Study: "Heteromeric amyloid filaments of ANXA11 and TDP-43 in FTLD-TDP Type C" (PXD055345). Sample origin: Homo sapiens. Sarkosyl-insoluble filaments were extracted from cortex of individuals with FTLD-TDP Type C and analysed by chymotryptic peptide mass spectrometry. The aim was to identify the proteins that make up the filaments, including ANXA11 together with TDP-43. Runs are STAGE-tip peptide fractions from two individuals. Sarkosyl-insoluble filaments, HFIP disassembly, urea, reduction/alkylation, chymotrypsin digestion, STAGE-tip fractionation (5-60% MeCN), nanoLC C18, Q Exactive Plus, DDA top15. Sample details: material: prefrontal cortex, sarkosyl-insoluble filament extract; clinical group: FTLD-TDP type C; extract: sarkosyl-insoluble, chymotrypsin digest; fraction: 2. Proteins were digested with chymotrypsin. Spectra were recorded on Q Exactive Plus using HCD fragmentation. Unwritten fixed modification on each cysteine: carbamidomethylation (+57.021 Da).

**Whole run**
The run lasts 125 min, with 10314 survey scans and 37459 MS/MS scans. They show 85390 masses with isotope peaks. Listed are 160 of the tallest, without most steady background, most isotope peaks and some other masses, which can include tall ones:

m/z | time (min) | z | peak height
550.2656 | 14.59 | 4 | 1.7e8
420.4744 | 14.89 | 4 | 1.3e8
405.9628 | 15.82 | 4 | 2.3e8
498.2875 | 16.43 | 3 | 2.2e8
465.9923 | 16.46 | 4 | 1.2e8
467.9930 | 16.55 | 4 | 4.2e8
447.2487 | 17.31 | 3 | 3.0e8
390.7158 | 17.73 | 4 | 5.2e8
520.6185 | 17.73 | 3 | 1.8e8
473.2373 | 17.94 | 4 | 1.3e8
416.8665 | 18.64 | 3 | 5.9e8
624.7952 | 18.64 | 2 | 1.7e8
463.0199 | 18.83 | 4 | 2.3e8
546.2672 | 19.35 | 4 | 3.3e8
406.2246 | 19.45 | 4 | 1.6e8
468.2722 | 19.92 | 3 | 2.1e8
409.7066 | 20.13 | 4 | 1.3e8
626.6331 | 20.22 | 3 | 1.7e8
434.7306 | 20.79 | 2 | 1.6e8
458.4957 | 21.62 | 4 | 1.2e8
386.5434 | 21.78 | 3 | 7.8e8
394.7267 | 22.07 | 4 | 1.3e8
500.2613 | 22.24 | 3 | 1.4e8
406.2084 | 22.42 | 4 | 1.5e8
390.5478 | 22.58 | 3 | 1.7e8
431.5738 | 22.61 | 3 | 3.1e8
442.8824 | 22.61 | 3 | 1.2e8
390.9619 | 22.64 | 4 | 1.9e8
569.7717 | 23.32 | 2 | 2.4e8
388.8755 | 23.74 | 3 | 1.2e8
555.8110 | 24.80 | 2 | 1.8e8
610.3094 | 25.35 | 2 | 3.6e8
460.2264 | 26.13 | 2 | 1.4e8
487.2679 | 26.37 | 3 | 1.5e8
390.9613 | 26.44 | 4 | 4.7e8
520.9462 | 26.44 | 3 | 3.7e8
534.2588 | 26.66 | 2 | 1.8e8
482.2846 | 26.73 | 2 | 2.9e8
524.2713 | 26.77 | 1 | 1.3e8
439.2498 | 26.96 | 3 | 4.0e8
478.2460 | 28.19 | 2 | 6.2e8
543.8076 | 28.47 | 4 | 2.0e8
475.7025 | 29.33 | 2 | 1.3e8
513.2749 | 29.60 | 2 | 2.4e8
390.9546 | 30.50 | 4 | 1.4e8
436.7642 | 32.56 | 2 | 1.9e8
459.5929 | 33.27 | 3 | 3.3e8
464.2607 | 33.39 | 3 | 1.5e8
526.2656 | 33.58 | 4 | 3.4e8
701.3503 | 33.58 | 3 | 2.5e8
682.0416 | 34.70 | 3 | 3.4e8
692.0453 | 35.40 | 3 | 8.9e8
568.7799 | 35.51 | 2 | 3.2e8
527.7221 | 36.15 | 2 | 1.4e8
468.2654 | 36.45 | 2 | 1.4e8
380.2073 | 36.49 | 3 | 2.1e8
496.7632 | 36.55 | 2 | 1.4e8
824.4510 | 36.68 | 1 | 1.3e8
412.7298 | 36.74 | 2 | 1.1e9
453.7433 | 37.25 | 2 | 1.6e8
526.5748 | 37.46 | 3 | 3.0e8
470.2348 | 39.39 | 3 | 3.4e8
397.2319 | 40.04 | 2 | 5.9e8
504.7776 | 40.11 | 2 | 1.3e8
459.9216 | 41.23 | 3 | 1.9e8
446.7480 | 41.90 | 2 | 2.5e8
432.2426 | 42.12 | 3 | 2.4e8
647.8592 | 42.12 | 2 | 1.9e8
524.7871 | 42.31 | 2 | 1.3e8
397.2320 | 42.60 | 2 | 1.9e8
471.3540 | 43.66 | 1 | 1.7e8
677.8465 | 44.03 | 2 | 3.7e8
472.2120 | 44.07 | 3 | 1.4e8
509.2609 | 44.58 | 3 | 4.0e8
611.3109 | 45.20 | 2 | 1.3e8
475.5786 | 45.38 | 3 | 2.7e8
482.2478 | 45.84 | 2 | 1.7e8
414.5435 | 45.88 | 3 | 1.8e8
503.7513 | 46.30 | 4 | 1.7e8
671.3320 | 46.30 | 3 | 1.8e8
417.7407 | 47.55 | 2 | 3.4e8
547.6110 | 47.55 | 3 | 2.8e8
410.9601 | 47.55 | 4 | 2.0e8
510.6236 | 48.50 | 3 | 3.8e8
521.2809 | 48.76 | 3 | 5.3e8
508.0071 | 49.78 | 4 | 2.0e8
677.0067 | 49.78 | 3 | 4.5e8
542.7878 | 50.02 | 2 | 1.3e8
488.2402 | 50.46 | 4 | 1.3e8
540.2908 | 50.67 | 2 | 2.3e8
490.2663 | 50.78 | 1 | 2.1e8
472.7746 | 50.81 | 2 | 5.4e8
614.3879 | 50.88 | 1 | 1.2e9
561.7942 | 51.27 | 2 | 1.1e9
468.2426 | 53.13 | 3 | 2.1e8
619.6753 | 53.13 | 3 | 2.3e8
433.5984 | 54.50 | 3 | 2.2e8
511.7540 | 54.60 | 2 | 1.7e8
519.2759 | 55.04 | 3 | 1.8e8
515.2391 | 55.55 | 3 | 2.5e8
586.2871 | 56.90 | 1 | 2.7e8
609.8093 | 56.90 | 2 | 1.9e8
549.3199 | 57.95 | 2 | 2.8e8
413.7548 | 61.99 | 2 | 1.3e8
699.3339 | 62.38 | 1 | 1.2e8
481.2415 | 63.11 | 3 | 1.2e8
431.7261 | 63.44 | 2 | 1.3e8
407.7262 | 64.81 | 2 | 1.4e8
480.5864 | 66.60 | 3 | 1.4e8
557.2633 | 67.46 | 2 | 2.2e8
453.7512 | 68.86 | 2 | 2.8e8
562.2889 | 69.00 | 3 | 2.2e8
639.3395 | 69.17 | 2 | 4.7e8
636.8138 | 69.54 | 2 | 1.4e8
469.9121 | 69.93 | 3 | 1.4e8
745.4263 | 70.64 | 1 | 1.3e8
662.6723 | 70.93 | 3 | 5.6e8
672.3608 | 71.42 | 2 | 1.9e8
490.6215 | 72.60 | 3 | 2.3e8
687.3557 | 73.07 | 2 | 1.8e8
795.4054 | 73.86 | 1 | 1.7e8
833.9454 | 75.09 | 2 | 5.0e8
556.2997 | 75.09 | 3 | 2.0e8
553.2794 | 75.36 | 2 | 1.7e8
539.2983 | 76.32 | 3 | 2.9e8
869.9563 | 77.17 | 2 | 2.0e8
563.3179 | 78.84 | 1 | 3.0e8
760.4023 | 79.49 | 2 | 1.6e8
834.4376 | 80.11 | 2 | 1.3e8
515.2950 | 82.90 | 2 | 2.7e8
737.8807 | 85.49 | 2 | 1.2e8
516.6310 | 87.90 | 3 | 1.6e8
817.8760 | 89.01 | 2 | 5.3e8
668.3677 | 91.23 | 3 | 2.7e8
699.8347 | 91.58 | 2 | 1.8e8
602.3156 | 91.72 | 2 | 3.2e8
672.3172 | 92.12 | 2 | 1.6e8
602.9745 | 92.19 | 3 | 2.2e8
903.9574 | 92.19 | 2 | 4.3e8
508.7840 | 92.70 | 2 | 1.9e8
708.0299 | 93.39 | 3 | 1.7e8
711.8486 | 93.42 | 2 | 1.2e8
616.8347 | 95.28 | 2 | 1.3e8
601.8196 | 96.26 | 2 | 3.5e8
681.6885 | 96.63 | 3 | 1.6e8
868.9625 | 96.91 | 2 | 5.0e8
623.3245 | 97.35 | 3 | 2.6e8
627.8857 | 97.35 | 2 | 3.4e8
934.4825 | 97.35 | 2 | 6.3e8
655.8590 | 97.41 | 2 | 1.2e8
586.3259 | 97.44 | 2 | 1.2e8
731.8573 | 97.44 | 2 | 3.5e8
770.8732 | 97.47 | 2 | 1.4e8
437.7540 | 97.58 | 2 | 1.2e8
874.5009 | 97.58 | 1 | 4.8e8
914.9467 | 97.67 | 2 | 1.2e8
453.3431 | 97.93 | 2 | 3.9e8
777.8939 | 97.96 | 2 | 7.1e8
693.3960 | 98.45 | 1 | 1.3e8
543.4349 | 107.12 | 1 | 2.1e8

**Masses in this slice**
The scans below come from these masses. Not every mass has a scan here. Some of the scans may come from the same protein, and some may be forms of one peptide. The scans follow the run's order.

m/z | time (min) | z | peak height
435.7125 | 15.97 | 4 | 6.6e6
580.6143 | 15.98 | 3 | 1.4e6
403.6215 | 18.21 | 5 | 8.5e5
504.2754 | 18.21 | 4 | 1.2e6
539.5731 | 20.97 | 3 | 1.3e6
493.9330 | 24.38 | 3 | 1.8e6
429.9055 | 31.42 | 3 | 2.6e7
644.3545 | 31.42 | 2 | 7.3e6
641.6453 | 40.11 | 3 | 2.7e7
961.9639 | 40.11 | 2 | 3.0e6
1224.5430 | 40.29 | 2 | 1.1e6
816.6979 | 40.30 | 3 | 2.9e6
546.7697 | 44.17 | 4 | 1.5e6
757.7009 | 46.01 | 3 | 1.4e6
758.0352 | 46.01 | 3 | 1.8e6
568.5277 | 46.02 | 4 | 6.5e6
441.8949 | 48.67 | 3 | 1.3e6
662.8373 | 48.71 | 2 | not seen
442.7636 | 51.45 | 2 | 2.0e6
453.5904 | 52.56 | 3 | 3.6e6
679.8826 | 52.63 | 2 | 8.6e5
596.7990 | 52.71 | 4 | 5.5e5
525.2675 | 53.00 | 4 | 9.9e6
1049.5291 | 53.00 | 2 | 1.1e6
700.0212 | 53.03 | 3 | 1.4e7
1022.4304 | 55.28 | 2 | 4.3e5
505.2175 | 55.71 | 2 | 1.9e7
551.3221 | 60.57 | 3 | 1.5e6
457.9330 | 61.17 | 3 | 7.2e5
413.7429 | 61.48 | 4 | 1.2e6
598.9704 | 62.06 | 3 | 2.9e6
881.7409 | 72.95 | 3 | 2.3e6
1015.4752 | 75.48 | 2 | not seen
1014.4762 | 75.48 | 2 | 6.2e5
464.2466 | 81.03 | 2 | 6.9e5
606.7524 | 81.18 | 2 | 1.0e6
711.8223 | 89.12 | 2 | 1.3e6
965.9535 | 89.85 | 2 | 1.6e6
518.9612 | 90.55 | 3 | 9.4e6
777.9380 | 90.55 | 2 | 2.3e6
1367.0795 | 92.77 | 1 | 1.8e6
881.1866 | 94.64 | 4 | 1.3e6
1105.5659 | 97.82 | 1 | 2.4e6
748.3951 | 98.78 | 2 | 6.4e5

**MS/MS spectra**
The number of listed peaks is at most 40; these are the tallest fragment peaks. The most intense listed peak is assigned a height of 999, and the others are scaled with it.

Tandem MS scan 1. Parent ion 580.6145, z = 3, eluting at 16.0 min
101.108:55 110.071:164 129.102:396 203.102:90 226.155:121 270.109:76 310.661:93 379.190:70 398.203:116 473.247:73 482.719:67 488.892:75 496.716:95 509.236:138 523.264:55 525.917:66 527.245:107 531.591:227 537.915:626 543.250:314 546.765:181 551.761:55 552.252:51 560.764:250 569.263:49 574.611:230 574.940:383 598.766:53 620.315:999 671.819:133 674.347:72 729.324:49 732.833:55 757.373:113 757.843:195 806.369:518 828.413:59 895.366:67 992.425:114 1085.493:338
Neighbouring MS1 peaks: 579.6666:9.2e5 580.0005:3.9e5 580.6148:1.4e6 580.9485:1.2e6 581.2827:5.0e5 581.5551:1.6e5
Identified fragments:
- a1, 101.108
- immonium H, 110.071
- b2, 226.155
- int PGD, 270.109
- y5++, 310.661
- y6++, 379.190
- b4, 398.203
- y4, 523.264
- int PGDKE, 527.245
- y14+++, 537.915
- y9++, 543.250
- b10-H2O++, 551.761
- b10-NH3++, 552.252
- b10++, 560.764
- parent-H2O+++, 574.611
- parent-NH3+++, 574.940
- y10-H2O++, 598.766
- y5, 620.315
- y11++, 671.819
- y6, 757.373
- y13++, 757.843
- y14++, 806.369
- y7, 828.413
- y9, 1085.493
Candidate peptides:
1. KPGDKEPCAHPNSRF | 98%
Source protein: Phosphoenolpyruvate carboxykinase [GTP], mitochondrial (PCK2, Q16822)

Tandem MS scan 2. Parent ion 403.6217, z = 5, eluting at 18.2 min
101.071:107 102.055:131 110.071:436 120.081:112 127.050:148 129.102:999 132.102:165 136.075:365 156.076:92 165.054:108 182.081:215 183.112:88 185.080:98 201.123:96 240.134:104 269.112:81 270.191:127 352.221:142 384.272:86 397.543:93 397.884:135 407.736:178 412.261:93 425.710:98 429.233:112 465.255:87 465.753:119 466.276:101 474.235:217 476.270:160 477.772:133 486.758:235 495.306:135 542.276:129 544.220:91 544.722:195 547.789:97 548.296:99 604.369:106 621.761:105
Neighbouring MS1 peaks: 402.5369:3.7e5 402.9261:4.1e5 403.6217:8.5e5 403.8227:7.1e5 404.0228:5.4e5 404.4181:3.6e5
Identified fragments:
- immonium Q, 101.071
- immonium E, 102.055
- immonium H, 110.071
- y1, 132.102
- y6++, 352.221
- y7-H2O++, 407.736
- y8++, 466.276
- y4, 476.270
- b11++, 542.276
- y5, 604.369
Candidate peptides:
1. GNIHHKPGGGQVEVKSEKL | 90%
Source protein: Microtubule-associated protein tau (MAPT, P10636)

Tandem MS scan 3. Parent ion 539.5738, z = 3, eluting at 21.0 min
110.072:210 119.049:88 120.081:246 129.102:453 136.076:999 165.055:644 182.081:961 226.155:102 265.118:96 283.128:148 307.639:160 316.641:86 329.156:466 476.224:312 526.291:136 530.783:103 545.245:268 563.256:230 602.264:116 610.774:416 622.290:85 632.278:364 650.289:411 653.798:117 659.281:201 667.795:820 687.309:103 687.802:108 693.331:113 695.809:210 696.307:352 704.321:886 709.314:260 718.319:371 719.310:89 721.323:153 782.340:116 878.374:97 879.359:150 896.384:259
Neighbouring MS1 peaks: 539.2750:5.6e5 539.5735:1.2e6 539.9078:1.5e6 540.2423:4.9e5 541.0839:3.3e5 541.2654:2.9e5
Identified fragments:
- immonium F, 120.081
- immonium Y, 136.076
- y1, 182.081
- y2-H2O, 265.118
- y2, 283.128
- b6-H2O++, 316.641
- b3, 329.156
- b4, 476.224
- b5-H2O, 545.245
- b5, 563.256
- b11-NH3++, 602.264
- b11++, 610.774
- a6, 622.290
- b6-H2O, 632.278
- b6, 650.289
- b12-NH3++, 659.281
- b12++, 667.795
- a7, 693.331
- b13-H2O++, 709.314
- b13++, 718.319
- b7, 721.323
- y6, 782.340
- y7-H2O, 878.374
- y7-NH3, 879.359
- y7, 896.384
Candidate peptides:
1. RGDFSSANNRDNTY | 99%
Source protein: Fibrinogen alpha chain (FGA, P02671)

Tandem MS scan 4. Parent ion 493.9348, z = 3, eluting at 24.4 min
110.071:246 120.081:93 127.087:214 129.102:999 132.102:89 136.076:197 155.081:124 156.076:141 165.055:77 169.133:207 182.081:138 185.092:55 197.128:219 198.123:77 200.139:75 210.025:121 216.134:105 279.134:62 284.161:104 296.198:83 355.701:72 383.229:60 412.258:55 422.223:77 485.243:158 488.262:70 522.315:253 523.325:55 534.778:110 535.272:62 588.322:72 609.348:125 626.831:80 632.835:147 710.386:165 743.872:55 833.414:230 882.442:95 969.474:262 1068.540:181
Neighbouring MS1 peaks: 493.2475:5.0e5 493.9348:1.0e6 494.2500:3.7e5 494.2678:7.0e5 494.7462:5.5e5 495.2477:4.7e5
Identified fragments:
- immonium H, 110.071
- y1, 132.102
- b2-H2O, 198.123
- b2, 216.134
- int SPV, 284.161
- int PVV, 296.198
- y6++, 355.701
- int SPVV, 383.229
- b4, 412.258
- y12+++, 422.223
- y9++, 485.243
- parent-NH3+++, 488.262
- y4, 522.315
- y10++, 534.778
- y5, 609.348
- y12++, 632.835
- y6, 710.386
- y8, 882.442
- y9, 969.474
- y10, 1068.540
Candidate peptides:
1. KSPVVSGDTSPRHL | 99%
Source protein: Microtubule-associated protein tau (MAPT, P10636)

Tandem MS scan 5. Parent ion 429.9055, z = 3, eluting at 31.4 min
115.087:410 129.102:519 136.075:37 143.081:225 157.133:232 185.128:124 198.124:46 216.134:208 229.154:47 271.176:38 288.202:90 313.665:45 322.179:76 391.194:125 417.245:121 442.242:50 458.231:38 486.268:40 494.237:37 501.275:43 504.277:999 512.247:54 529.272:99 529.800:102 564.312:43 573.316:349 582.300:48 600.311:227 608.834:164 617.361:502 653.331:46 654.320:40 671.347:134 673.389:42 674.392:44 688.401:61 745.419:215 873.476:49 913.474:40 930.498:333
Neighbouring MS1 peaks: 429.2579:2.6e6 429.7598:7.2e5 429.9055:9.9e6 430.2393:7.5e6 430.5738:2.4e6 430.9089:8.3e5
Identified fragments:
- a2, 115.087
- b2, 143.081
- int AL-CO, 157.133
- int AL, 185.128
- int SK-H2O, 198.124
- int SK, 216.134
- y2-NH3, 271.176
- y2, 288.202
- y3, 417.245
- y4-H2O, 486.268
- y4, 504.277
- y10++, 529.800
- y11-H2O++, 564.312
- y11++, 573.316
- b7-H2O, 582.300
- b7, 600.311
- y12++, 608.834
- y5, 617.361
- b8-H2O, 653.331
- b8-NH3, 654.320
- b8, 671.347
- y6, 688.401
- y7, 745.419
- y8, 873.476
- y9-NH3, 913.474
- y9, 930.498
Candidate peptides:
1. AASKGQGALSERL | 99%
Source protein: Receptor expression-enhancing protein 1 (REEP1, Q9H902)

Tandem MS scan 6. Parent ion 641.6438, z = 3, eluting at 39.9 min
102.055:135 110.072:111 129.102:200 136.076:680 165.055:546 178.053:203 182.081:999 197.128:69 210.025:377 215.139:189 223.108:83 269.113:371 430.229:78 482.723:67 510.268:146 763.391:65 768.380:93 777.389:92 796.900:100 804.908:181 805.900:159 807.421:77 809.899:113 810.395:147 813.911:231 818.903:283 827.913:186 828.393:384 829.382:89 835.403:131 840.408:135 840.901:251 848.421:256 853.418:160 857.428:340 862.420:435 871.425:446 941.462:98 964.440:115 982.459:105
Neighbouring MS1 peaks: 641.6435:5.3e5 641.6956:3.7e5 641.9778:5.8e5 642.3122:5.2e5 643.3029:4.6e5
Identified fragments:
- a1, 102.055
- immonium Y, 136.076
- y1, 182.081
- a2, 215.139
- y2, 269.113
- b9-H2O++, 482.723
- b4-H2O, 510.268
- b15-H2O++, 768.380
- b15++, 777.389
- b16-H2O++, 818.903
- b16++, 827.913
- y8, 828.393
- b8-H2O, 835.403
- y16++, 840.901
- b8, 853.418
- b17-H2O++, 862.420
- b17++, 871.425
- y9, 941.462
- b9-H2O, 964.440
- b9, 982.459
Candidate peptides:
1. ELERPGGNEITRGGSTSY | 90%
Source protein: Fibrinogen alpha chain (FGA, P02671)

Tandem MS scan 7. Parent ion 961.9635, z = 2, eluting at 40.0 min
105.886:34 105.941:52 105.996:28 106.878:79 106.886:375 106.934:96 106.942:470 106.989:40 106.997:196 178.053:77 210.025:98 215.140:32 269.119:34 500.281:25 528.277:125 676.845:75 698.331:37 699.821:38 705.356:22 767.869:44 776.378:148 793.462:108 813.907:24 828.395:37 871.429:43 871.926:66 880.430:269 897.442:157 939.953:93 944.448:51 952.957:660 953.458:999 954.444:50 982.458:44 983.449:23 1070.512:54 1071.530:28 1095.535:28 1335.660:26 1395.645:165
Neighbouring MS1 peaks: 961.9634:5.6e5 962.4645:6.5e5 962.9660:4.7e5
The same neutral mass as scan 6, in a different charge state and at about the same time. Recurring here: scan 6's b9, b17++ and y8.
Identified fragments:
- a2, 215.140
- a4, 500.281
- b4, 528.277
- b12++, 676.845
- y14++, 698.331
- b13++, 705.356
- y15-NH3++, 767.869
- y15++, 776.378
- y8, 828.395
- b17++, 871.429
- b17++ iso1, 871.926
- y17++, 897.442
- parent-H2O++, 952.957
- parent-NH3++, 953.458
- b9, 982.458
- y10, 1070.512
- b10, 1095.535
- b12-NH3, 1335.660
- y14, 1395.645
Candidate peptides:
1. ELERPGGNEITRGGSTSY | 99%
Source protein: Fibrinogen alpha chain (FGA, P02671)

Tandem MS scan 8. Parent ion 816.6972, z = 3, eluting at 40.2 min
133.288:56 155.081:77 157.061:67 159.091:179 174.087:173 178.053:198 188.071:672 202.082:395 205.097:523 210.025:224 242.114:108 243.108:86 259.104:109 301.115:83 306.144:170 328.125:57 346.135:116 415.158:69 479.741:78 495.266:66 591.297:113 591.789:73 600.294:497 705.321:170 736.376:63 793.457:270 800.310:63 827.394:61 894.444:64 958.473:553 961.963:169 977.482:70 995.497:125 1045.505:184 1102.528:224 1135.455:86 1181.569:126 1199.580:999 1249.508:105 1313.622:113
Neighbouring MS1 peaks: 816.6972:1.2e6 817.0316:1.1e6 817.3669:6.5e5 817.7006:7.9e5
Identified fragments:
- int PG, 155.081
- immonium W, 159.091
- a2, 174.087
- b2, 202.082
- y1, 205.097
- int PGS, 242.114
- int NQ, 243.108
- b3, 259.104
- y2, 306.144
- b4-H2O, 328.125
- b4, 346.135
- b5-H2O, 415.158
- y9++, 479.741
- int PGSPR, 495.266
- y12++, 600.294
- y7, 705.321
- y9, 958.473
- y10, 1045.505
- y11, 1102.528
- b13, 1135.455
- y12-H2O, 1181.569
- y12, 1199.580
- b14, 1249.508
- y13, 1313.622
Candidate peptides:
1. NSGSSGTGSTGNQNPGSPRPGSTGTW | 90%
Source protein: Fibrinogen alpha chain (FGA, P02671)

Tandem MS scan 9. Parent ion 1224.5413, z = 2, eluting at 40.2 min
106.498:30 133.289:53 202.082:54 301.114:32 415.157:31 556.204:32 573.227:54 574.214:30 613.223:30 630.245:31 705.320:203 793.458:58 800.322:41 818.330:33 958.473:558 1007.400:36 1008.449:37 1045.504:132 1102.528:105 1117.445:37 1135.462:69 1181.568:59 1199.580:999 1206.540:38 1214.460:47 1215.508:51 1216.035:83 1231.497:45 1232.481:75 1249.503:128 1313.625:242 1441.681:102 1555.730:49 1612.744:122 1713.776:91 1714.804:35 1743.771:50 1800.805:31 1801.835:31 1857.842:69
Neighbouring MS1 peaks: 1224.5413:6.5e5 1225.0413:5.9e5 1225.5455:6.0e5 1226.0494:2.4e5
Same neutral mass as scan 8, at another charge and at about the same time. The peaks in common include scan 8's b13, b14, y7, y9, y10, y11, y12 and y13.
Identified fragments:
- b2, 202.082
- b5-H2O, 415.157
- b7-H2O, 573.227
- b7-NH3, 574.214
- b8-H2O, 630.245
- y7, 705.320
- b10-H2O, 818.330
- y9, 958.473
- b12, 1007.400
- y10, 1045.504
- y11, 1102.528
- b13-H2O, 1117.445
- b13, 1135.462
- y12-H2O, 1181.568
- y12, 1199.580
- parent-NH3++, 1216.035
- b14-H2O, 1231.497
- b14-NH3, 1232.481
- b14, 1249.503
- y13, 1313.625
- y14, 1441.681
- y15, 1555.730
- y16, 1612.744
- b19, 1743.771
- y19, 1857.842
Candidate peptides:
1. NSGSSGTGSTGNQNPGSPRPGSTGTW | 99%
Source protein: Fibrinogen alpha chain (FGA, P02671)

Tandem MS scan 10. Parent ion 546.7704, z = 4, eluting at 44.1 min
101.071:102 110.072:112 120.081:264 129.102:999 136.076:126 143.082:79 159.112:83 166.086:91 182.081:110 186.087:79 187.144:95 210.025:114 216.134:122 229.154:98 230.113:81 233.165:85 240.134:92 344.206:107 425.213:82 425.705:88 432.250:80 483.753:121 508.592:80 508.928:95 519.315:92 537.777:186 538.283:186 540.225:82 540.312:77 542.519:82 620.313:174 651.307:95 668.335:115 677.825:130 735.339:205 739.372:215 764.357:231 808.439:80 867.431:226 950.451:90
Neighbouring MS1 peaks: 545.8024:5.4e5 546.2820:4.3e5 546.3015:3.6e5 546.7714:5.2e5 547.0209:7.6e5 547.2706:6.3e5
Identified fragments:
- immonium Q, 101.071
- immonium Y, 136.076
- y1, 182.081
- b2, 216.134
- y3, 425.213
- y7-NH3++, 425.705
- y8++, 483.753
- parent-NH3++++, 542.519
- y10++, 620.313
- y5-NH3, 651.307
- y5, 668.335
- y11++, 677.825
- y12++, 735.339
- y6, 739.372
- y7, 867.431
Candidate peptides:
1. SKEKEIDDCLVQAKDRSY | 99%
Source protein: Receptor expression-enhancing protein 1 (REEP1, Q9H902)

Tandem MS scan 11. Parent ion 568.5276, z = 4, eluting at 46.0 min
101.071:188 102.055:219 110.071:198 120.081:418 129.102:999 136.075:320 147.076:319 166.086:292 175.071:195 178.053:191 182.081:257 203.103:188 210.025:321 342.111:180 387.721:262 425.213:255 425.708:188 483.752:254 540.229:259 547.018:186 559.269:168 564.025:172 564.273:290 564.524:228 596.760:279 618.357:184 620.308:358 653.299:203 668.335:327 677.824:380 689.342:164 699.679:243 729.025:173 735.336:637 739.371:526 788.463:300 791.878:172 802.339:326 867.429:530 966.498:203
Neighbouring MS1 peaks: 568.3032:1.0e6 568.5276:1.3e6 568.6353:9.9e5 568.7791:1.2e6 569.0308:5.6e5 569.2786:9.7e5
Compared with scan 10, the neutral mass is about 87.03 Da heavier. Recurring here: that scan's y3, y5, y6, y7, y8++, y10++, y11++ and y12++.
Identified fragments:
- immonium Q, 101.071
- immonium E, 102.055
- immonium Y, 136.075
- a2, 147.076
- b2, 175.071
- y1, 182.081
- y3, 425.213
- y7-NH3++, 425.708
- y8++, 483.752
- parent-H2O++++, 564.025
- parent-NH3++++, 564.273
- parent-NH3++++ iso1, 564.524
- b10++, 596.760
- y10++, 620.308
- b11++, 653.299
- y5, 668.335
- y11++, 677.824
- b6, 689.342
- y17+++, 699.679
- y12++, 735.336
- y6, 739.371
- y13++, 791.878
- y7, 867.429
- y8, 966.498
Candidate peptides:
1. SSKEKEIDDCLVQAKDRSY | 99%
Source protein: Receptor expression-enhancing protein 1 (REEP1, Q9H902)

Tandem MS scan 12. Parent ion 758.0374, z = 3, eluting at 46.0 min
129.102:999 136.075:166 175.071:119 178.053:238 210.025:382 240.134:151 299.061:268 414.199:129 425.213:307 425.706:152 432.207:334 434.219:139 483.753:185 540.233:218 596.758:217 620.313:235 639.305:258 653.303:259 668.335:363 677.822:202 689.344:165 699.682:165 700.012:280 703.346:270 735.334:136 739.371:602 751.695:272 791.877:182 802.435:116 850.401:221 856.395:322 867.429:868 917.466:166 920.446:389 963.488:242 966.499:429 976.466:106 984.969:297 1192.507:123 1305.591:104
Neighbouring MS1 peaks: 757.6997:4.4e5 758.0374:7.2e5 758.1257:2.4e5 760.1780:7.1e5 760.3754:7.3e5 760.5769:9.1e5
Identified fragments:
- immonium Y, 136.075
- b2, 175.071
- b4-H2O, 414.199
- y3, 425.213
- y7-NH3++, 425.706
- b4, 432.207
- y7++, 434.219
- y8++, 483.753
- y4, 540.233
- b10++, 596.758
- y10++, 620.313
- b11++, 653.303
- y5, 668.335
- y11++, 677.822
- b6, 689.344
- y17+++, 699.682
- y17+++ iso1, 700.012
- y12++, 735.334
- y6, 739.371
- parent-H2O+++, 751.695
- y13++, 791.877
- b7, 802.435
- y7-NH3, 850.401
- y14++, 856.395
- y7, 867.429
- y15++, 920.446
- y8, 966.499
- y16++, 984.969
- b10, 1192.507
- b11, 1305.591
Candidate peptides:
1. SSKEKEIDDCLVQAKDRSY at M+1 | 99%
Source protein: Receptor expression-enhancing protein 1 (REEP1, Q9H902)

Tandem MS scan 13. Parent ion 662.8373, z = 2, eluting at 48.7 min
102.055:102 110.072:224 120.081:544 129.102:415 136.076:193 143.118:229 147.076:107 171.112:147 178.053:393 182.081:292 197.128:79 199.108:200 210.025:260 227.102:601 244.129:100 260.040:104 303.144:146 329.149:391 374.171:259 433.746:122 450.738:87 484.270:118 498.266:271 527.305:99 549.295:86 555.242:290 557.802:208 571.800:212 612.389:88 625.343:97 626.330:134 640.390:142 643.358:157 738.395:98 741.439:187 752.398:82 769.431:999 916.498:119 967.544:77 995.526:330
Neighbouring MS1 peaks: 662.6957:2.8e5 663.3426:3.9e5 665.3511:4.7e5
Identified fragments:
- immonium E, 102.055
- immonium F, 120.081
- immonium Y, 136.076
- y1, 182.081
- int EP-CO, 199.108
- int EP, 227.102
- y2, 329.149
- int PEF, 374.171
- b7++, 433.746
- b8++, 498.266
- b4, 527.305
- y4, 555.242
- b9++, 571.800
- a5, 612.389
- b5, 640.390
- a6, 741.439
- b6-NH3, 752.398
- b6, 769.431
- b8, 995.526
Candidate peptides:
1. RNKQLEPEFY at M+1 | 99%
Source protein: Ral GTPase-activating protein subunit beta (RALGAPB, Q86X10)

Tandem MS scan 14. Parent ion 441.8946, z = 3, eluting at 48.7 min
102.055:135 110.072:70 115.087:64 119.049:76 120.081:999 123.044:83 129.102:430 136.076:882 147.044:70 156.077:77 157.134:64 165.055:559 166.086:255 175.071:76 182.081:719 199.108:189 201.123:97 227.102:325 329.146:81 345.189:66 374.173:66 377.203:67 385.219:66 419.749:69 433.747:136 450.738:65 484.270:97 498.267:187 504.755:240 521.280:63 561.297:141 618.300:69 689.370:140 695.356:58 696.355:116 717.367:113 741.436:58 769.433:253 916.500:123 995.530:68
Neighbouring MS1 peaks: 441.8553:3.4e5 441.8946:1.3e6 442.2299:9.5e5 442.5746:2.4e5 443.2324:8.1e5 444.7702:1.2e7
Identified fragments:
- immonium E, 102.055
- immonium F, 120.081
- immonium Y, 136.076
- y1, 182.081
- int EP-CO, 199.108
- int EP, 227.102
- y2, 329.146
- int PEF, 374.173
- b6++, 385.219
- b7++, 433.747
- b8++, 498.267
- a6, 741.436
- b6, 769.433
- b8, 995.530
Candidate peptides:
1. RNKQLEPEFY | 90%
Source protein: Ral GTPase-activating protein subunit beta (RALGAPB, Q86X10)

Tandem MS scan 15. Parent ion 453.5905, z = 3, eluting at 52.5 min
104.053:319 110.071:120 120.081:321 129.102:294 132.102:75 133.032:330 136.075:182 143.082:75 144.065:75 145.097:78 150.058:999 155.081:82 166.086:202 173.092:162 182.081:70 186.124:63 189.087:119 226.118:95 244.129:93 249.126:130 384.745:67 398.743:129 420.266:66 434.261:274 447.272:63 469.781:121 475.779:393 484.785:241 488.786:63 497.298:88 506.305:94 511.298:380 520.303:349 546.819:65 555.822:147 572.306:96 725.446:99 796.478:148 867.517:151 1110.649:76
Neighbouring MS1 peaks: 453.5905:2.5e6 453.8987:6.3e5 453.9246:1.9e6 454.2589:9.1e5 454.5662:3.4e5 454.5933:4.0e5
Identified fragments:
- immonium M, 104.053
- int AA, 143.082
- int AT-CO, 145.097
- y1, 150.058
- int AT-H2O, 155.081
- int AT, 173.092
- b2, 186.124
- int AAT-H2O, 226.118
- int AAT, 244.129
- y2, 249.126
- b8++, 398.743
- b9++, 434.261
- b10-H2O++, 475.779
- b10++, 484.785
- b11-H2O++, 511.298
- b11++, 520.303
- b12-H2O++, 546.819
- b12++, 555.822
- b7, 725.446
- b8, 796.478
- b9, 867.517
Candidate peptides:
1. GKRGLNVAATAAVM | 99%
Source protein: Receptor expression-enhancing protein 1 (REEP1, Q9H902)

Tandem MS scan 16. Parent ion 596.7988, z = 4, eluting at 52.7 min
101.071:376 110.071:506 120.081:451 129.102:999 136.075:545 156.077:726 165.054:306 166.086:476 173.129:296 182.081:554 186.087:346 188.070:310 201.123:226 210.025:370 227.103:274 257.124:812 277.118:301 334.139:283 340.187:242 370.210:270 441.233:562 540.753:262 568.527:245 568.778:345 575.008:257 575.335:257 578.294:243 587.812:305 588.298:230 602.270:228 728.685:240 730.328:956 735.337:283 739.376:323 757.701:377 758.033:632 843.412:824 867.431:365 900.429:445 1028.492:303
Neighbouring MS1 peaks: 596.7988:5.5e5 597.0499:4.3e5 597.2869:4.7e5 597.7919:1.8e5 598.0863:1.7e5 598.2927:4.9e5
Compared with scan 11, this peptide measures about 113.08 Da heavier. The peaks in common include that scan's y1, y6, y7 and y12++.
Identified fragments:
- immonium Q, 101.071
- immonium Y, 136.075
- a2, 173.129
- y1, 182.081
- b2, 201.123
- y19++++, 568.527
- y19++++ iso1, 568.778
- y18+++, 728.685
- y12++, 735.337
- y6, 739.376
- y19+++, 757.701
- y19+++ iso1, 758.033
- y7, 867.431
Candidate peptides:
1. LSSKEKEIDDCLVQAKDRSY | 90%
Source protein: Receptor expression-enhancing protein 1 (REEP1, Q9H902)

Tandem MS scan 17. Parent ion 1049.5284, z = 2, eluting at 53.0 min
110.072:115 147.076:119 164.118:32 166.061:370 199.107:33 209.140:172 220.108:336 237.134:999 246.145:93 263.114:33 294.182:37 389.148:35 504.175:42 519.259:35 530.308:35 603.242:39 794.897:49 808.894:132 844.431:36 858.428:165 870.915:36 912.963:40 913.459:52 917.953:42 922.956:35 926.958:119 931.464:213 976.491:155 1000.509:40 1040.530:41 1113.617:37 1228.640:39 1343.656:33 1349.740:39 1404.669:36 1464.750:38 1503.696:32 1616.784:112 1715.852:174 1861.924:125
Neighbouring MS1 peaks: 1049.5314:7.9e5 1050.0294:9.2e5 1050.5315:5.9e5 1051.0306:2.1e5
Identified fragments:
- immonium H, 110.072
- y1, 147.076
- int PT, 199.107
- a2, 209.140
- b2, 237.134
- y2, 246.145
- int DCL, 389.148
- int IDDC, 504.175
- y4, 519.259
- b5-H2O, 530.308
- b16-H2O++, 917.953
- y16-NH3++, 922.956
- b16++, 926.958
- y16++, 931.464
- b17++, 976.491
- parent-H2O++, 1040.530
- b12, 1349.740
- y16, 1861.924
Candidate peptides:
1. VHPTLSSKEKEIDDCLVQ | 90%
Source protein: Receptor expression-enhancing protein 1 (REEP1, Q9H902)

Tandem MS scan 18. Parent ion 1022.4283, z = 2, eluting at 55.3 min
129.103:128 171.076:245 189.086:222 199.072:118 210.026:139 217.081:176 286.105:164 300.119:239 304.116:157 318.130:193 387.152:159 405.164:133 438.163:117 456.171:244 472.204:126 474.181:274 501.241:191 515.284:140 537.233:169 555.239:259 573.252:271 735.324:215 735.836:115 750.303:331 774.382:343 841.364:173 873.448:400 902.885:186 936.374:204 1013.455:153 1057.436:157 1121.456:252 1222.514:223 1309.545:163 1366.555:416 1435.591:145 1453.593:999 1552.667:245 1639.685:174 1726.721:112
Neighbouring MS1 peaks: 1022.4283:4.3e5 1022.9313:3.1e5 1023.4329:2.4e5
Identified fragments:
- b2-H2O, 171.076
- b2, 189.086
- int SE-H2O, 199.072
- int SE, 217.081
- b3-H2O, 300.119
- b3, 318.130
- b4-H2O, 387.152
- b4, 405.164
- b5-H2O, 474.181
- b6-H2O, 573.252
- b8, 735.324
- y7, 750.303
- y8, 936.374
- y10, 1121.456
- y11, 1222.514
- y12, 1309.545
- y13, 1366.555
- y14-H2O, 1435.591
- y14, 1453.593
- y15, 1552.667
- y16, 1639.685
- y17, 1726.721
Candidate peptides:
1. TSESSVSGSTGQWHSESGSF | 99%
Source protein: Fibrinogen alpha chain (FGA, P02671)

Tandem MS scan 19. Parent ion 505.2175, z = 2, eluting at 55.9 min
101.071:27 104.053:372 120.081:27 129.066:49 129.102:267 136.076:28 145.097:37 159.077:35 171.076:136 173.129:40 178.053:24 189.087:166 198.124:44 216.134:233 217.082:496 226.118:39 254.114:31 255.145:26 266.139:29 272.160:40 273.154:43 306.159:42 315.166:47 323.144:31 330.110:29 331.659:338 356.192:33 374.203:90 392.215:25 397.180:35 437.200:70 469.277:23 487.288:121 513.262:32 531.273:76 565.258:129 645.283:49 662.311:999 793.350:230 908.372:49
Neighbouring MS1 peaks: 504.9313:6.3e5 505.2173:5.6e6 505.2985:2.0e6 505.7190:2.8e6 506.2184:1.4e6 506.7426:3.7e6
Identified fragments:
- immonium Q, 101.071
- immonium M, 104.053
- a2, 189.087
- int PQ-CO, 198.124
- b2, 217.082
- int PQ, 226.118
- y2, 306.159
- y5-NH3++, 323.144
- b3-H2O, 330.110
- y5++, 331.659
- y6++, 397.180
- y3, 437.200
- int PQMR, 513.262
- y4, 565.258
- y5-NH3, 645.283
- y5, 662.311
- y6, 793.350
- y7, 908.372
Candidate peptides:
1. TDMPQMRM | 99%
Source protein: Fibrinogen alpha chain (FGA, P02671)

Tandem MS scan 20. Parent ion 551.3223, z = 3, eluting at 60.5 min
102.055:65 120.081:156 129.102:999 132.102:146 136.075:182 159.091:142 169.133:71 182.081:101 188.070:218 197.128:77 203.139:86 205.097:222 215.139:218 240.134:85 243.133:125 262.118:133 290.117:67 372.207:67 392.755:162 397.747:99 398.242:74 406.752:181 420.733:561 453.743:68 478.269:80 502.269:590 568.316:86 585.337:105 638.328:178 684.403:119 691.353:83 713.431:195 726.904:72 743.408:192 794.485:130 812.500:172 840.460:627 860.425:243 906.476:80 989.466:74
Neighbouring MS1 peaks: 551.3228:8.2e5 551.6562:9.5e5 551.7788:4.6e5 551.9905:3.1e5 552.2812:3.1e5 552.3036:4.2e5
Identified fragments:
- immonium E, 102.055
- y1, 132.102
- immonium W, 159.091
- y2, 203.139
- y6++, 372.207
- b7-H2O++, 397.747
- b7-NH3++, 398.242
- b7++, 406.752
- y7++, 420.733
- b5, 585.337
- int PPEWK, 638.328
- b6, 713.431
- y6, 743.408
- b7-H2O, 794.485
- b7, 812.500
- y7, 840.460
Candidate peptides:
1. KSQLQKVPPEWKAL | 90%
Source protein: Fibrinogen alpha chain (FGA, P02671)

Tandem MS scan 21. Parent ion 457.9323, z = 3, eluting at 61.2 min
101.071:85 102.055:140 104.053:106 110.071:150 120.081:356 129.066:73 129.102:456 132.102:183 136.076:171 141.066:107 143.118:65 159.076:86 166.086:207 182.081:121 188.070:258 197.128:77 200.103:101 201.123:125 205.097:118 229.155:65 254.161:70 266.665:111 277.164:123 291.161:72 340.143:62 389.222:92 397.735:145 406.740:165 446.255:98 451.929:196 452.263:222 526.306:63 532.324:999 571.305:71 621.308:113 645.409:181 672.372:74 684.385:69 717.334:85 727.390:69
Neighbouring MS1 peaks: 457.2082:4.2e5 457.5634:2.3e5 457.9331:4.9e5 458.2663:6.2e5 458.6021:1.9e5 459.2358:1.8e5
Identified fragments:
- immonium Q, 101.071
- a1, 102.055
- immonium F, 120.081
- int GA, 129.066
- a2, 159.076
- y1, 166.086
- int AQ, 200.103
- int PR, 254.161
- y4++, 266.665
- b6-H2O++, 291.161
- parent-H2O+++, 451.929
- parent-NH3+++, 452.263
- y4, 532.324
- y5, 645.409
- b7, 727.390
Candidate peptides:
1. EGRKGAQLPRIF | 85%
Source protein: Phosphoenolpyruvate carboxykinase [GTP], mitochondrial (PCK2, Q16822)

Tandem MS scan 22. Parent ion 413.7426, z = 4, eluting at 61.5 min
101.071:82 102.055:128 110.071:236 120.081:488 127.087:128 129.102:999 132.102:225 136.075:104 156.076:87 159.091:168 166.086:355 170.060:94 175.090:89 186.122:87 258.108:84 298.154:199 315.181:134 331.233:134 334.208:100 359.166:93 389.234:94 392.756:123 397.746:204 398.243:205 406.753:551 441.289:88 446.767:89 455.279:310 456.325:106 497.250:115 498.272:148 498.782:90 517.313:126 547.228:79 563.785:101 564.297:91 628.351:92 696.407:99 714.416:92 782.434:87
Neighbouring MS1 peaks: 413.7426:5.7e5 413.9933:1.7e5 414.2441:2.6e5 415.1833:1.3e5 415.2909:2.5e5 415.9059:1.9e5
Identified fragments:
- immonium Q, 101.071
- immonium E, 102.055
- y1, 132.102
- immonium W, 159.091
- y3, 331.233
- b7-H2O++, 397.746
- b7-NH3++, 398.243
- b7++, 406.753
- b8-NH3++, 446.767
- b8++, 455.279
- y4, 517.313
- b6-NH3, 696.407
Candidate peptides:
1. KSQLQKVPPEWKAL | 90%
Source protein: Fibrinogen alpha chain (FGA, P02671)

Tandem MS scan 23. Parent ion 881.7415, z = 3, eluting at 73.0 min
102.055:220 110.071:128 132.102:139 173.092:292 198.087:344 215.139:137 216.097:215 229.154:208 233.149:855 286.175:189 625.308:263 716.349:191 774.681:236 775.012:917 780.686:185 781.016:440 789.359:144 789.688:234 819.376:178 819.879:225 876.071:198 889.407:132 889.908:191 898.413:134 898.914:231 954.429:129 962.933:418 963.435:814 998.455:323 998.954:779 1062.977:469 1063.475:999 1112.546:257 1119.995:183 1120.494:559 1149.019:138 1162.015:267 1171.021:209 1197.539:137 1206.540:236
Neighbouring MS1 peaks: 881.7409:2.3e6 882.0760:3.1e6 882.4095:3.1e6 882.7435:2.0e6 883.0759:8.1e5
Identified fragments:
- immonium E, 102.055
- immonium H, 110.071
- y1, 132.102
- y2-H2O, 215.139
- y2, 233.149
- y3-H2O, 286.175
- b11++, 625.308
- b6, 716.349
- b14++, 819.376
- b14++ iso1, 819.879
- parent-NH3+++, 876.071
- b16-H2O++, 889.407
- b16-H2O++ iso1, 889.908
- b16++, 898.413
- b16++ iso1, 898.914
- b17-NH3++, 954.429
- b17++, 962.933
- b17++ iso1, 963.435
- b18++, 998.455
- b19++, 1062.977
- b19++ iso1, 1063.475
- b10, 1112.546
- b20++, 1119.995
- b21-NH3++, 1162.015
Candidate peptides:
1. SARLCQPEGIHICDGTEAENTATL | 90%
Source protein: Phosphoenolpyruvate carboxykinase [GTP], mitochondrial (PCK2, Q16822)

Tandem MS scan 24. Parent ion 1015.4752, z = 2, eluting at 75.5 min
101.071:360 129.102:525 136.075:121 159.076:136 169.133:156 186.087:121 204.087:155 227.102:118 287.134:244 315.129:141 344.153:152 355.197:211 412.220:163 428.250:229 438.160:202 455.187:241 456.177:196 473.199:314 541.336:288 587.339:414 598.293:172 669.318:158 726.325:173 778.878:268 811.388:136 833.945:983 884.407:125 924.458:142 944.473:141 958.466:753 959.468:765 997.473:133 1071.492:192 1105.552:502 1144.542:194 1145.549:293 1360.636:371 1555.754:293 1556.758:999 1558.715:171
Identified fragments:
- immonium Q, 101.071
- b2, 159.076
- int GQ, 186.087
- int EP, 227.102
- b3, 287.134
- int QGE, 315.129
- b4, 344.153
- int PEK, 355.197
- b5-H2O, 455.187
- b5-NH3, 456.177
- b5, 473.199
- y5, 587.339
- b7, 669.318
- int PCNPEK, 726.325
- y13++, 778.878
- y8, 958.466
- y8 iso1, 959.468
- y9, 1144.542
- y9 iso1, 1145.549
- y11, 1360.636
- y13, 1556.758
Candidate peptides:
1. TGQGEPVSQ[Deamidated]WPCNPEKTL at M+1 | 70%
2. TGQGEPVSQWPCNPEKTL at M+2 | 20%
The 1 Da shift has two readings: isotope or deamidation.
Source protein: Phosphoenolpyruvate carboxykinase [GTP], mitochondrial (PCK2, Q16822)

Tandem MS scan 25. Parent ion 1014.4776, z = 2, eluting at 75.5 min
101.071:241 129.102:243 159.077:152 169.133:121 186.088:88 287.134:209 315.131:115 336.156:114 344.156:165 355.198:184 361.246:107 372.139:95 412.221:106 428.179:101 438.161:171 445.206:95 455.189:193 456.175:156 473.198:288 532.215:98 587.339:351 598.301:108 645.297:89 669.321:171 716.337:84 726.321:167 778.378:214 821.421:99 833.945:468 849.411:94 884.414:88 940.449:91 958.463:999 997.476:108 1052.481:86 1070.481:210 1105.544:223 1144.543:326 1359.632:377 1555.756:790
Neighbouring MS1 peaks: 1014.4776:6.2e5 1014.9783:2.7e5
Identified fragments:
- immonium Q, 101.071
- b2, 159.077
- int GQ, 186.088
- b3, 287.134
- int QGE, 315.131
- b4, 344.156
- int PEK, 355.198
- y3, 361.246
- int PVSQ, 412.221
- a5, 445.206
- b5-H2O, 455.189
- b5-NH3, 456.175
- b5, 473.198
- y5, 587.339
- int PVSQW, 598.301
- b7, 669.321
- int PCNPEK, 726.321
- y13++, 778.378
- b9, 884.414
- y8-H2O, 940.449
- y8, 958.463
- b10-H2O, 1052.481
- b10, 1070.481
- y9, 1144.543
- y11, 1359.632
- y13, 1555.756
Candidate peptides:
1. TGQGEPVSQWPCNPEKTL | 99%
Source protein: Phosphoenolpyruvate carboxykinase [GTP], mitochondrial (PCK2, Q16822)

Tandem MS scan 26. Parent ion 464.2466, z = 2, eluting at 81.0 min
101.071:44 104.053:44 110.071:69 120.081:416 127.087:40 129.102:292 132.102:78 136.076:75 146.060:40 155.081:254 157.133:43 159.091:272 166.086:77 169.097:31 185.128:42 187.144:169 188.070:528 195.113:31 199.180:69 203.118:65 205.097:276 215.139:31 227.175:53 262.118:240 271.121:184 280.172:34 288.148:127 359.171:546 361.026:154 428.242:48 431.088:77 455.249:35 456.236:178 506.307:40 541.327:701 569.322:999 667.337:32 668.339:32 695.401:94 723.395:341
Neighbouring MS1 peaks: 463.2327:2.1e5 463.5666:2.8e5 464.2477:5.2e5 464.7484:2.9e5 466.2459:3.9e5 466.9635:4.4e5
Identified fragments:
- immonium M, 104.053
- int PG-CO, 127.087
- int PG, 155.081
- int AL-CO, 157.133
- immonium W, 159.091
- int PA, 169.097
- int AL, 185.128
- y1, 205.097
- y2, 262.118
- b2-NH3, 271.121
- b2, 288.148
- y3, 359.171
- a4, 428.242
- b4, 456.236
- a5, 541.327
- b5, 569.322
- a7, 695.401
- b7, 723.395
Candidate peptides:
1. MRPALPGW | 99%
Source protein: Phosphoenolpyruvate carboxykinase [GTP], mitochondrial (PCK2, Q16822)

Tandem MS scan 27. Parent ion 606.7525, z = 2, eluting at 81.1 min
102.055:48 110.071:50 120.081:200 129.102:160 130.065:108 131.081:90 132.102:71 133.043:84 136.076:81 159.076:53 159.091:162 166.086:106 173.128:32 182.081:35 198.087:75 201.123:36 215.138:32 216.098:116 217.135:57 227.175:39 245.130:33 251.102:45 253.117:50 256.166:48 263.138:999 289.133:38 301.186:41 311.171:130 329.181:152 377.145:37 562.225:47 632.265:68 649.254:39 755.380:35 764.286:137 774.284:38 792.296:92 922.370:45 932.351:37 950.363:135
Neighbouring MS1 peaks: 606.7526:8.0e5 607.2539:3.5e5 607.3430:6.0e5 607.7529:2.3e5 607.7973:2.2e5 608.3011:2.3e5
Identified fragments:
- immonium F, 120.081
- a2, 131.081
- immonium C(cam), 133.043
- b2, 159.076
- immonium W, 159.091
- y1, 166.086
- y2-H2O, 245.130
- y2, 263.138
- int CK, 289.133
- b5, 562.225
- b6, 649.254
- b7, 764.286
- a8, 922.370
- b8-H2O, 932.351
- b8, 950.363
Candidate peptides:
1. SACKDSDWPF | 99%
Source protein: Fibrinogen alpha chain (FGA, P02671)

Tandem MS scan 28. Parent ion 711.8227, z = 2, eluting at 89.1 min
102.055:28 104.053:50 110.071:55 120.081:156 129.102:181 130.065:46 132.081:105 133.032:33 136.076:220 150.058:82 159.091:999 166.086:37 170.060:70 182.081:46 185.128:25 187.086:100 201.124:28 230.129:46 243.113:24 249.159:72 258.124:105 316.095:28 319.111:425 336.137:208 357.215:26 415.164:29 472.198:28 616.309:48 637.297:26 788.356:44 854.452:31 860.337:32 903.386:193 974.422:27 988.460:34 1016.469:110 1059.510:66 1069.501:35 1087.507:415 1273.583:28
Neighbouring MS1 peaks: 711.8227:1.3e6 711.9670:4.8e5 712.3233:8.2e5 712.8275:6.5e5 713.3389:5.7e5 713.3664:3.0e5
Identified fragments:
- immonium E, 102.055
- immonium M, 104.053
- y1, 150.058
- immonium W, 159.091
- int IA, 185.128
- int AW-CO, 230.129
- int AW, 258.124
- y2, 336.137
- b3, 357.215
- b5, 616.309
- b11++, 637.297
- b7, 788.356
- b8, 903.386
- b9, 1016.469
- a10, 1059.510
- b10-H2O, 1069.501
- b10, 1087.507
- b11, 1273.583
Candidate peptides:
1. KVECVGDDIAWM | 99%
Source protein: Phosphoenolpyruvate carboxykinase [GTP], mitochondrial (PCK2, Q16822) (or a close relative)

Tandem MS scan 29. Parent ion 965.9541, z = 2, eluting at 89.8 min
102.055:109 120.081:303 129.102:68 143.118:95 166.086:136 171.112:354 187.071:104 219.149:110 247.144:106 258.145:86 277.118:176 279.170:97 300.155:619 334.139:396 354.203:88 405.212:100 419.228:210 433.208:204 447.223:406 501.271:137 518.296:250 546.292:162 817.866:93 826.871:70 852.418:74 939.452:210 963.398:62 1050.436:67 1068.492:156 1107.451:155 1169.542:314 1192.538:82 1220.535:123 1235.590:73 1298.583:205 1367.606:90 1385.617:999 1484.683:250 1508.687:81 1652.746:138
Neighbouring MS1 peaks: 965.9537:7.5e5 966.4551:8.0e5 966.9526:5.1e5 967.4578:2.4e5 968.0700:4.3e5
Identified fragments:
- immonium E, 102.055
- immonium F, 120.081
- a2, 143.118
- y1, 166.086
- b2, 171.112
- int GE, 187.071
- int FV-CO, 219.149
- int FV, 247.144
- int SGI, 258.145
- int EF, 277.118
- y2, 279.170
- b3, 300.155
- int GEF, 334.139
- y4-H2O, 405.212
- a4, 419.228
- int GEFV, 433.208
- b4, 447.223
- a5, 518.296
- b5, 546.292
- b16-H2O++, 817.866
- b16++, 826.871
- y8, 852.418
- y9, 939.452
- y10, 1068.492
- y11, 1169.542
- b11, 1235.590
- y12, 1298.583
- y13-H2O, 1367.606
- y13, 1385.617
- y14, 1484.683
- b14, 1508.687
- b16, 1652.746
Candidate peptides:
1. LGEFVSETESRGSESGIF | 99%
Source protein: Fibrinogen alpha chain (FGA, P02671)

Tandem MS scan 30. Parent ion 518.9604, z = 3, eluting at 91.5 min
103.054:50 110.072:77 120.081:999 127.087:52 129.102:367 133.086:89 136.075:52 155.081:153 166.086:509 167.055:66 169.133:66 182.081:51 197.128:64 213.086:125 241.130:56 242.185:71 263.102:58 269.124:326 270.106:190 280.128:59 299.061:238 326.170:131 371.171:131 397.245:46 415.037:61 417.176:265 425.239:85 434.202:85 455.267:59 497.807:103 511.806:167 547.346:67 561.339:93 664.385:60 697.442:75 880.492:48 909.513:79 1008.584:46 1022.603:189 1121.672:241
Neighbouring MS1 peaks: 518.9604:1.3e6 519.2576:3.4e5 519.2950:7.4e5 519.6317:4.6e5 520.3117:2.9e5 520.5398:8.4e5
Identified fragments:
- immonium F, 120.081
- int PG-CO, 127.087
- int PG, 155.081
- y1, 166.086
- int PV-CO, 169.133
- int PV, 197.128
- int PD, 213.086
- b2, 242.185
- y2-NH3, 263.102
- int PGN, 269.124
- y2, 280.128
- int PDL, 326.170
- y4-NH3, 417.176
- int VPDL, 425.239
- y4, 434.202
- b8++, 455.267
- b9++, 511.806
- b10++, 561.339
- b6, 697.442
- b8, 909.513
- b9, 1022.603
- b10, 1121.672
Candidate peptides:
1. IKMKPVPDLVPGNF | 98%
Source protein: Fibrinogen alpha chain (FGA, P02671)

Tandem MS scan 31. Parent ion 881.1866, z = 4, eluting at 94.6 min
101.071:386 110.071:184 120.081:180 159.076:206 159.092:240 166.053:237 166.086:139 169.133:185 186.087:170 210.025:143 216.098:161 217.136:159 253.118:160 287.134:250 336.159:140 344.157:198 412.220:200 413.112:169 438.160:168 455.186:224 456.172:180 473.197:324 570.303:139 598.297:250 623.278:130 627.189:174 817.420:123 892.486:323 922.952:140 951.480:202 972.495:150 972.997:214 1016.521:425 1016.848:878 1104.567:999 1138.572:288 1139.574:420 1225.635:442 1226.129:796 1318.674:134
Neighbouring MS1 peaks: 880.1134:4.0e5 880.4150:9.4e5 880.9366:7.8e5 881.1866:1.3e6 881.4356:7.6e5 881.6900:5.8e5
Identified fragments:
- immonium Q, 101.071
- immonium H, 110.071
- immonium F, 120.081
- b2, 159.076
- immonium W, 159.092
- y1, 166.086
- int GQ, 186.087
- int SQ, 216.098
- y2, 253.118
- b3, 287.134
- b4, 344.157
- int PVSQ, 412.220
- b5-H2O, 455.186
- b5-NH3, 456.172
- b5, 473.197
- int PVSQW, 598.297
- y21+++, 817.420
- y7, 892.486
- y26+++, 1016.521
- y26+++ iso1, 1016.848
- y9, 1104.567
- y21++, 1225.635
- y21++ iso1, 1226.129
- y22++, 1318.674
Candidate peptides:
1. TGQGEPVSQWPCNPEKTLIGHVPDQREIISF at M+2 | 65%
2. TGQGEPVSQWPCN[Deamidated]PEKTLIGHVPDQREIISF at M+1 | 15%
3. TGQGEPVSQ[Deamidated]WPCNPEKTLIGHVPDQREIISF at M+1 | 10%
The 1 Da shift has two readings: isotope or deamidation.
Source protein: Phosphoenolpyruvate carboxykinase [GTP], mitochondrial (PCK2, Q16822)

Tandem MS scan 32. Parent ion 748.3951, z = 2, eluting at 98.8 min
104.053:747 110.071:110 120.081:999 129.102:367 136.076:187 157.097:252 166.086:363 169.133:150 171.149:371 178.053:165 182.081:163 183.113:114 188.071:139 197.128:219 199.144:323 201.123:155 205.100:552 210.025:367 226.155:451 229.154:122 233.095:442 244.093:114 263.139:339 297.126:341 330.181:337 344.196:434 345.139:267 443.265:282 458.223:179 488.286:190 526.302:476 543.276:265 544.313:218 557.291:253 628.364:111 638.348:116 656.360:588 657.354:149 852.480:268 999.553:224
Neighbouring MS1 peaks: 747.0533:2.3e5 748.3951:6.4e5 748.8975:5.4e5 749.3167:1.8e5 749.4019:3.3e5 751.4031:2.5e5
Identified fragments:
- immonium M, 104.053
- immonium F, 120.081
- y1, 166.086
- a2, 171.149
- b2, 199.144
- y2, 297.126
- int PVF, 344.196
- int TDQ, 345.139
- int PVFV, 443.265
- int TDQI, 458.223
- b5, 543.276
- int PVFVT, 544.313
- a6, 628.364
- b6-H2O, 638.348
- b6, 656.360
- b8, 852.480
- b9, 999.553
Candidate peptides:
1. VVTDQIPVFVTMF | 99%
Source protein: Transmembrane glycoprotein NMB (GPNMB, Q14956)

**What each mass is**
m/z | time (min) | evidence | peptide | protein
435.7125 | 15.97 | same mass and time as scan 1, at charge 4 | KPGDKEPCAHPNSRF | PCK2
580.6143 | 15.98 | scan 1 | KPGDKEPCAHPNSRF | PCK2
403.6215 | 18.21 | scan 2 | GNIHHKPGGGQVEVKSEKL | MAPT
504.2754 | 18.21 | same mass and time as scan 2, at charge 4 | GNIHHKPGGGQVEVKSEKL | MAPT
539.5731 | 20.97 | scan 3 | RGDFSSANNRDNTY | FGA
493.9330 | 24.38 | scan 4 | KSPVVSGDTSPRHL | MAPT
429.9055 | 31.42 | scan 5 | AASKGQGALSERL | REEP1
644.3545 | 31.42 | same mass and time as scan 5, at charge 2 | AASKGQGALSERL | REEP1
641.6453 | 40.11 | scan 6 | ELERPGGNEITRGGSTSY | FGA
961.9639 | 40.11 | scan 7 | ELERPGGNEITRGGSTSY | FGA
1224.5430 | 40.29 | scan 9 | NSGSSGTGSTGNQNPGSPRPGSTGTW | FGA
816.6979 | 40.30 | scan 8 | NSGSSGTGSTGNQNPGSPRPGSTGTW | FGA
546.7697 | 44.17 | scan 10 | SKEKEIDDCLVQAKDRSY | REEP1
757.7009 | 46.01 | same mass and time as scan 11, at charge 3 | SSKEKEIDDCLVQAKDRSY | REEP1
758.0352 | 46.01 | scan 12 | SSKEKEIDDCLVQAKDRSY at M+1 | REEP1
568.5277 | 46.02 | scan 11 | SSKEKEIDDCLVQAKDRSY | REEP1
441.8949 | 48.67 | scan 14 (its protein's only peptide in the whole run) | RNKQLEPEFY | RALGAPB (rests on one peptide)
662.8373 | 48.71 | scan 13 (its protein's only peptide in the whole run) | RNKQLEPEFY at M+1 | RALGAPB (rests on one peptide)
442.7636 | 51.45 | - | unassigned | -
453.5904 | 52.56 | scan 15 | GKRGLNVAATAAVM | REEP1
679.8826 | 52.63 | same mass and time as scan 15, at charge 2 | GKRGLNVAATAAVM | REEP1
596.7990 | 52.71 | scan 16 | LSSKEKEIDDCLVQAKDRSY | REEP1
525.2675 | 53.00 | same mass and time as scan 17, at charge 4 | VHPTLSSKEKEIDDCLVQ | REEP1
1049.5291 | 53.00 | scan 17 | VHPTLSSKEKEIDDCLVQ | REEP1
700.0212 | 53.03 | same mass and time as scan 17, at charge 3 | VHPTLSSKEKEIDDCLVQ | REEP1
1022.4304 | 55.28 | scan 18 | TSESSVSGSTGQWHSESGSF | FGA
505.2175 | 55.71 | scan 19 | TDMPQMRM | FGA
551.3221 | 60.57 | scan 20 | KSQLQKVPPEWKAL | FGA
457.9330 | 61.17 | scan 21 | EGRKGAQLPRIF | PCK2
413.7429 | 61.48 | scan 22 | KSQLQKVPPEWKAL | FGA
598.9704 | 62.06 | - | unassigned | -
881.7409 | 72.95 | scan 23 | SARLCQPEGIHICDGTEAENTATL | PCK2
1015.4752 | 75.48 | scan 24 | TGQGEPVSQ[Deamidated]WPCNPEKTL at M+1 (uncertain) | PCK2
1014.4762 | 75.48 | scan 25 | TGQGEPVSQWPCNPEKTL | PCK2
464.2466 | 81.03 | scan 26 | MRPALPGW | PCK2
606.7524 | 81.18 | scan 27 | SACKDSDWPF | FGA
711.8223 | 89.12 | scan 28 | KVECVGDDIAWM | PCK2 (or a close relative)
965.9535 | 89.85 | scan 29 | LGEFVSETESRGSESGIF | FGA
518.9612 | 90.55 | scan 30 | IKMKPVPDLVPGNF | FGA
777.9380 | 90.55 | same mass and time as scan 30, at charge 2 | IKMKPVPDLVPGNF | FGA
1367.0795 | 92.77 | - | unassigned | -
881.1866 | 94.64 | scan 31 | TGQGEPVSQWPCNPEKTLIGHVPDQREIISF at M+2 (uncertain) | PCK2
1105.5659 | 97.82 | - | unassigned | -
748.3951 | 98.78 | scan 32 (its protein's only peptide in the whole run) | VVTDQIPVFVTMF | GPNMB (rests on one peptide)

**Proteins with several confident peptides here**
- Scans 1, 21, 23, 24, 25, 26, 28 and 31: 7 peptides of Phosphoenolpyruvate carboxykinase [GTP], mitochondrial (PCK2, Q16822). These scans cover residues 51-74, 219-249, 314-333, 410-424 and 519-530 of its 640 residues. 1 of the peptides could also come from a close relative.
- Scans 2 and 4: 2 peptides of Microtubule-associated protein tau (MAPT, P10636). These scans cover residues 643-661 and 712-725 of its 758 residues.
- Scans 3, 6, 7, 8, 9, 18, 19, 20, 22, 27, 29 and 30: 9 peptides of Fibrinogen alpha chain (FGA, P02671). These scans cover residues 45-54, 114-127, 224-277, 335-360, 374-393 and 537-554 of its 866 residues.
- Scans 5, 10, 11, 12, 15, 16 and 17: 6 peptides of Receptor expression-enhancing protein 1 (REEP1, Q9H902). These scans cover residues 92-115 and 122-148 of its 201 residues.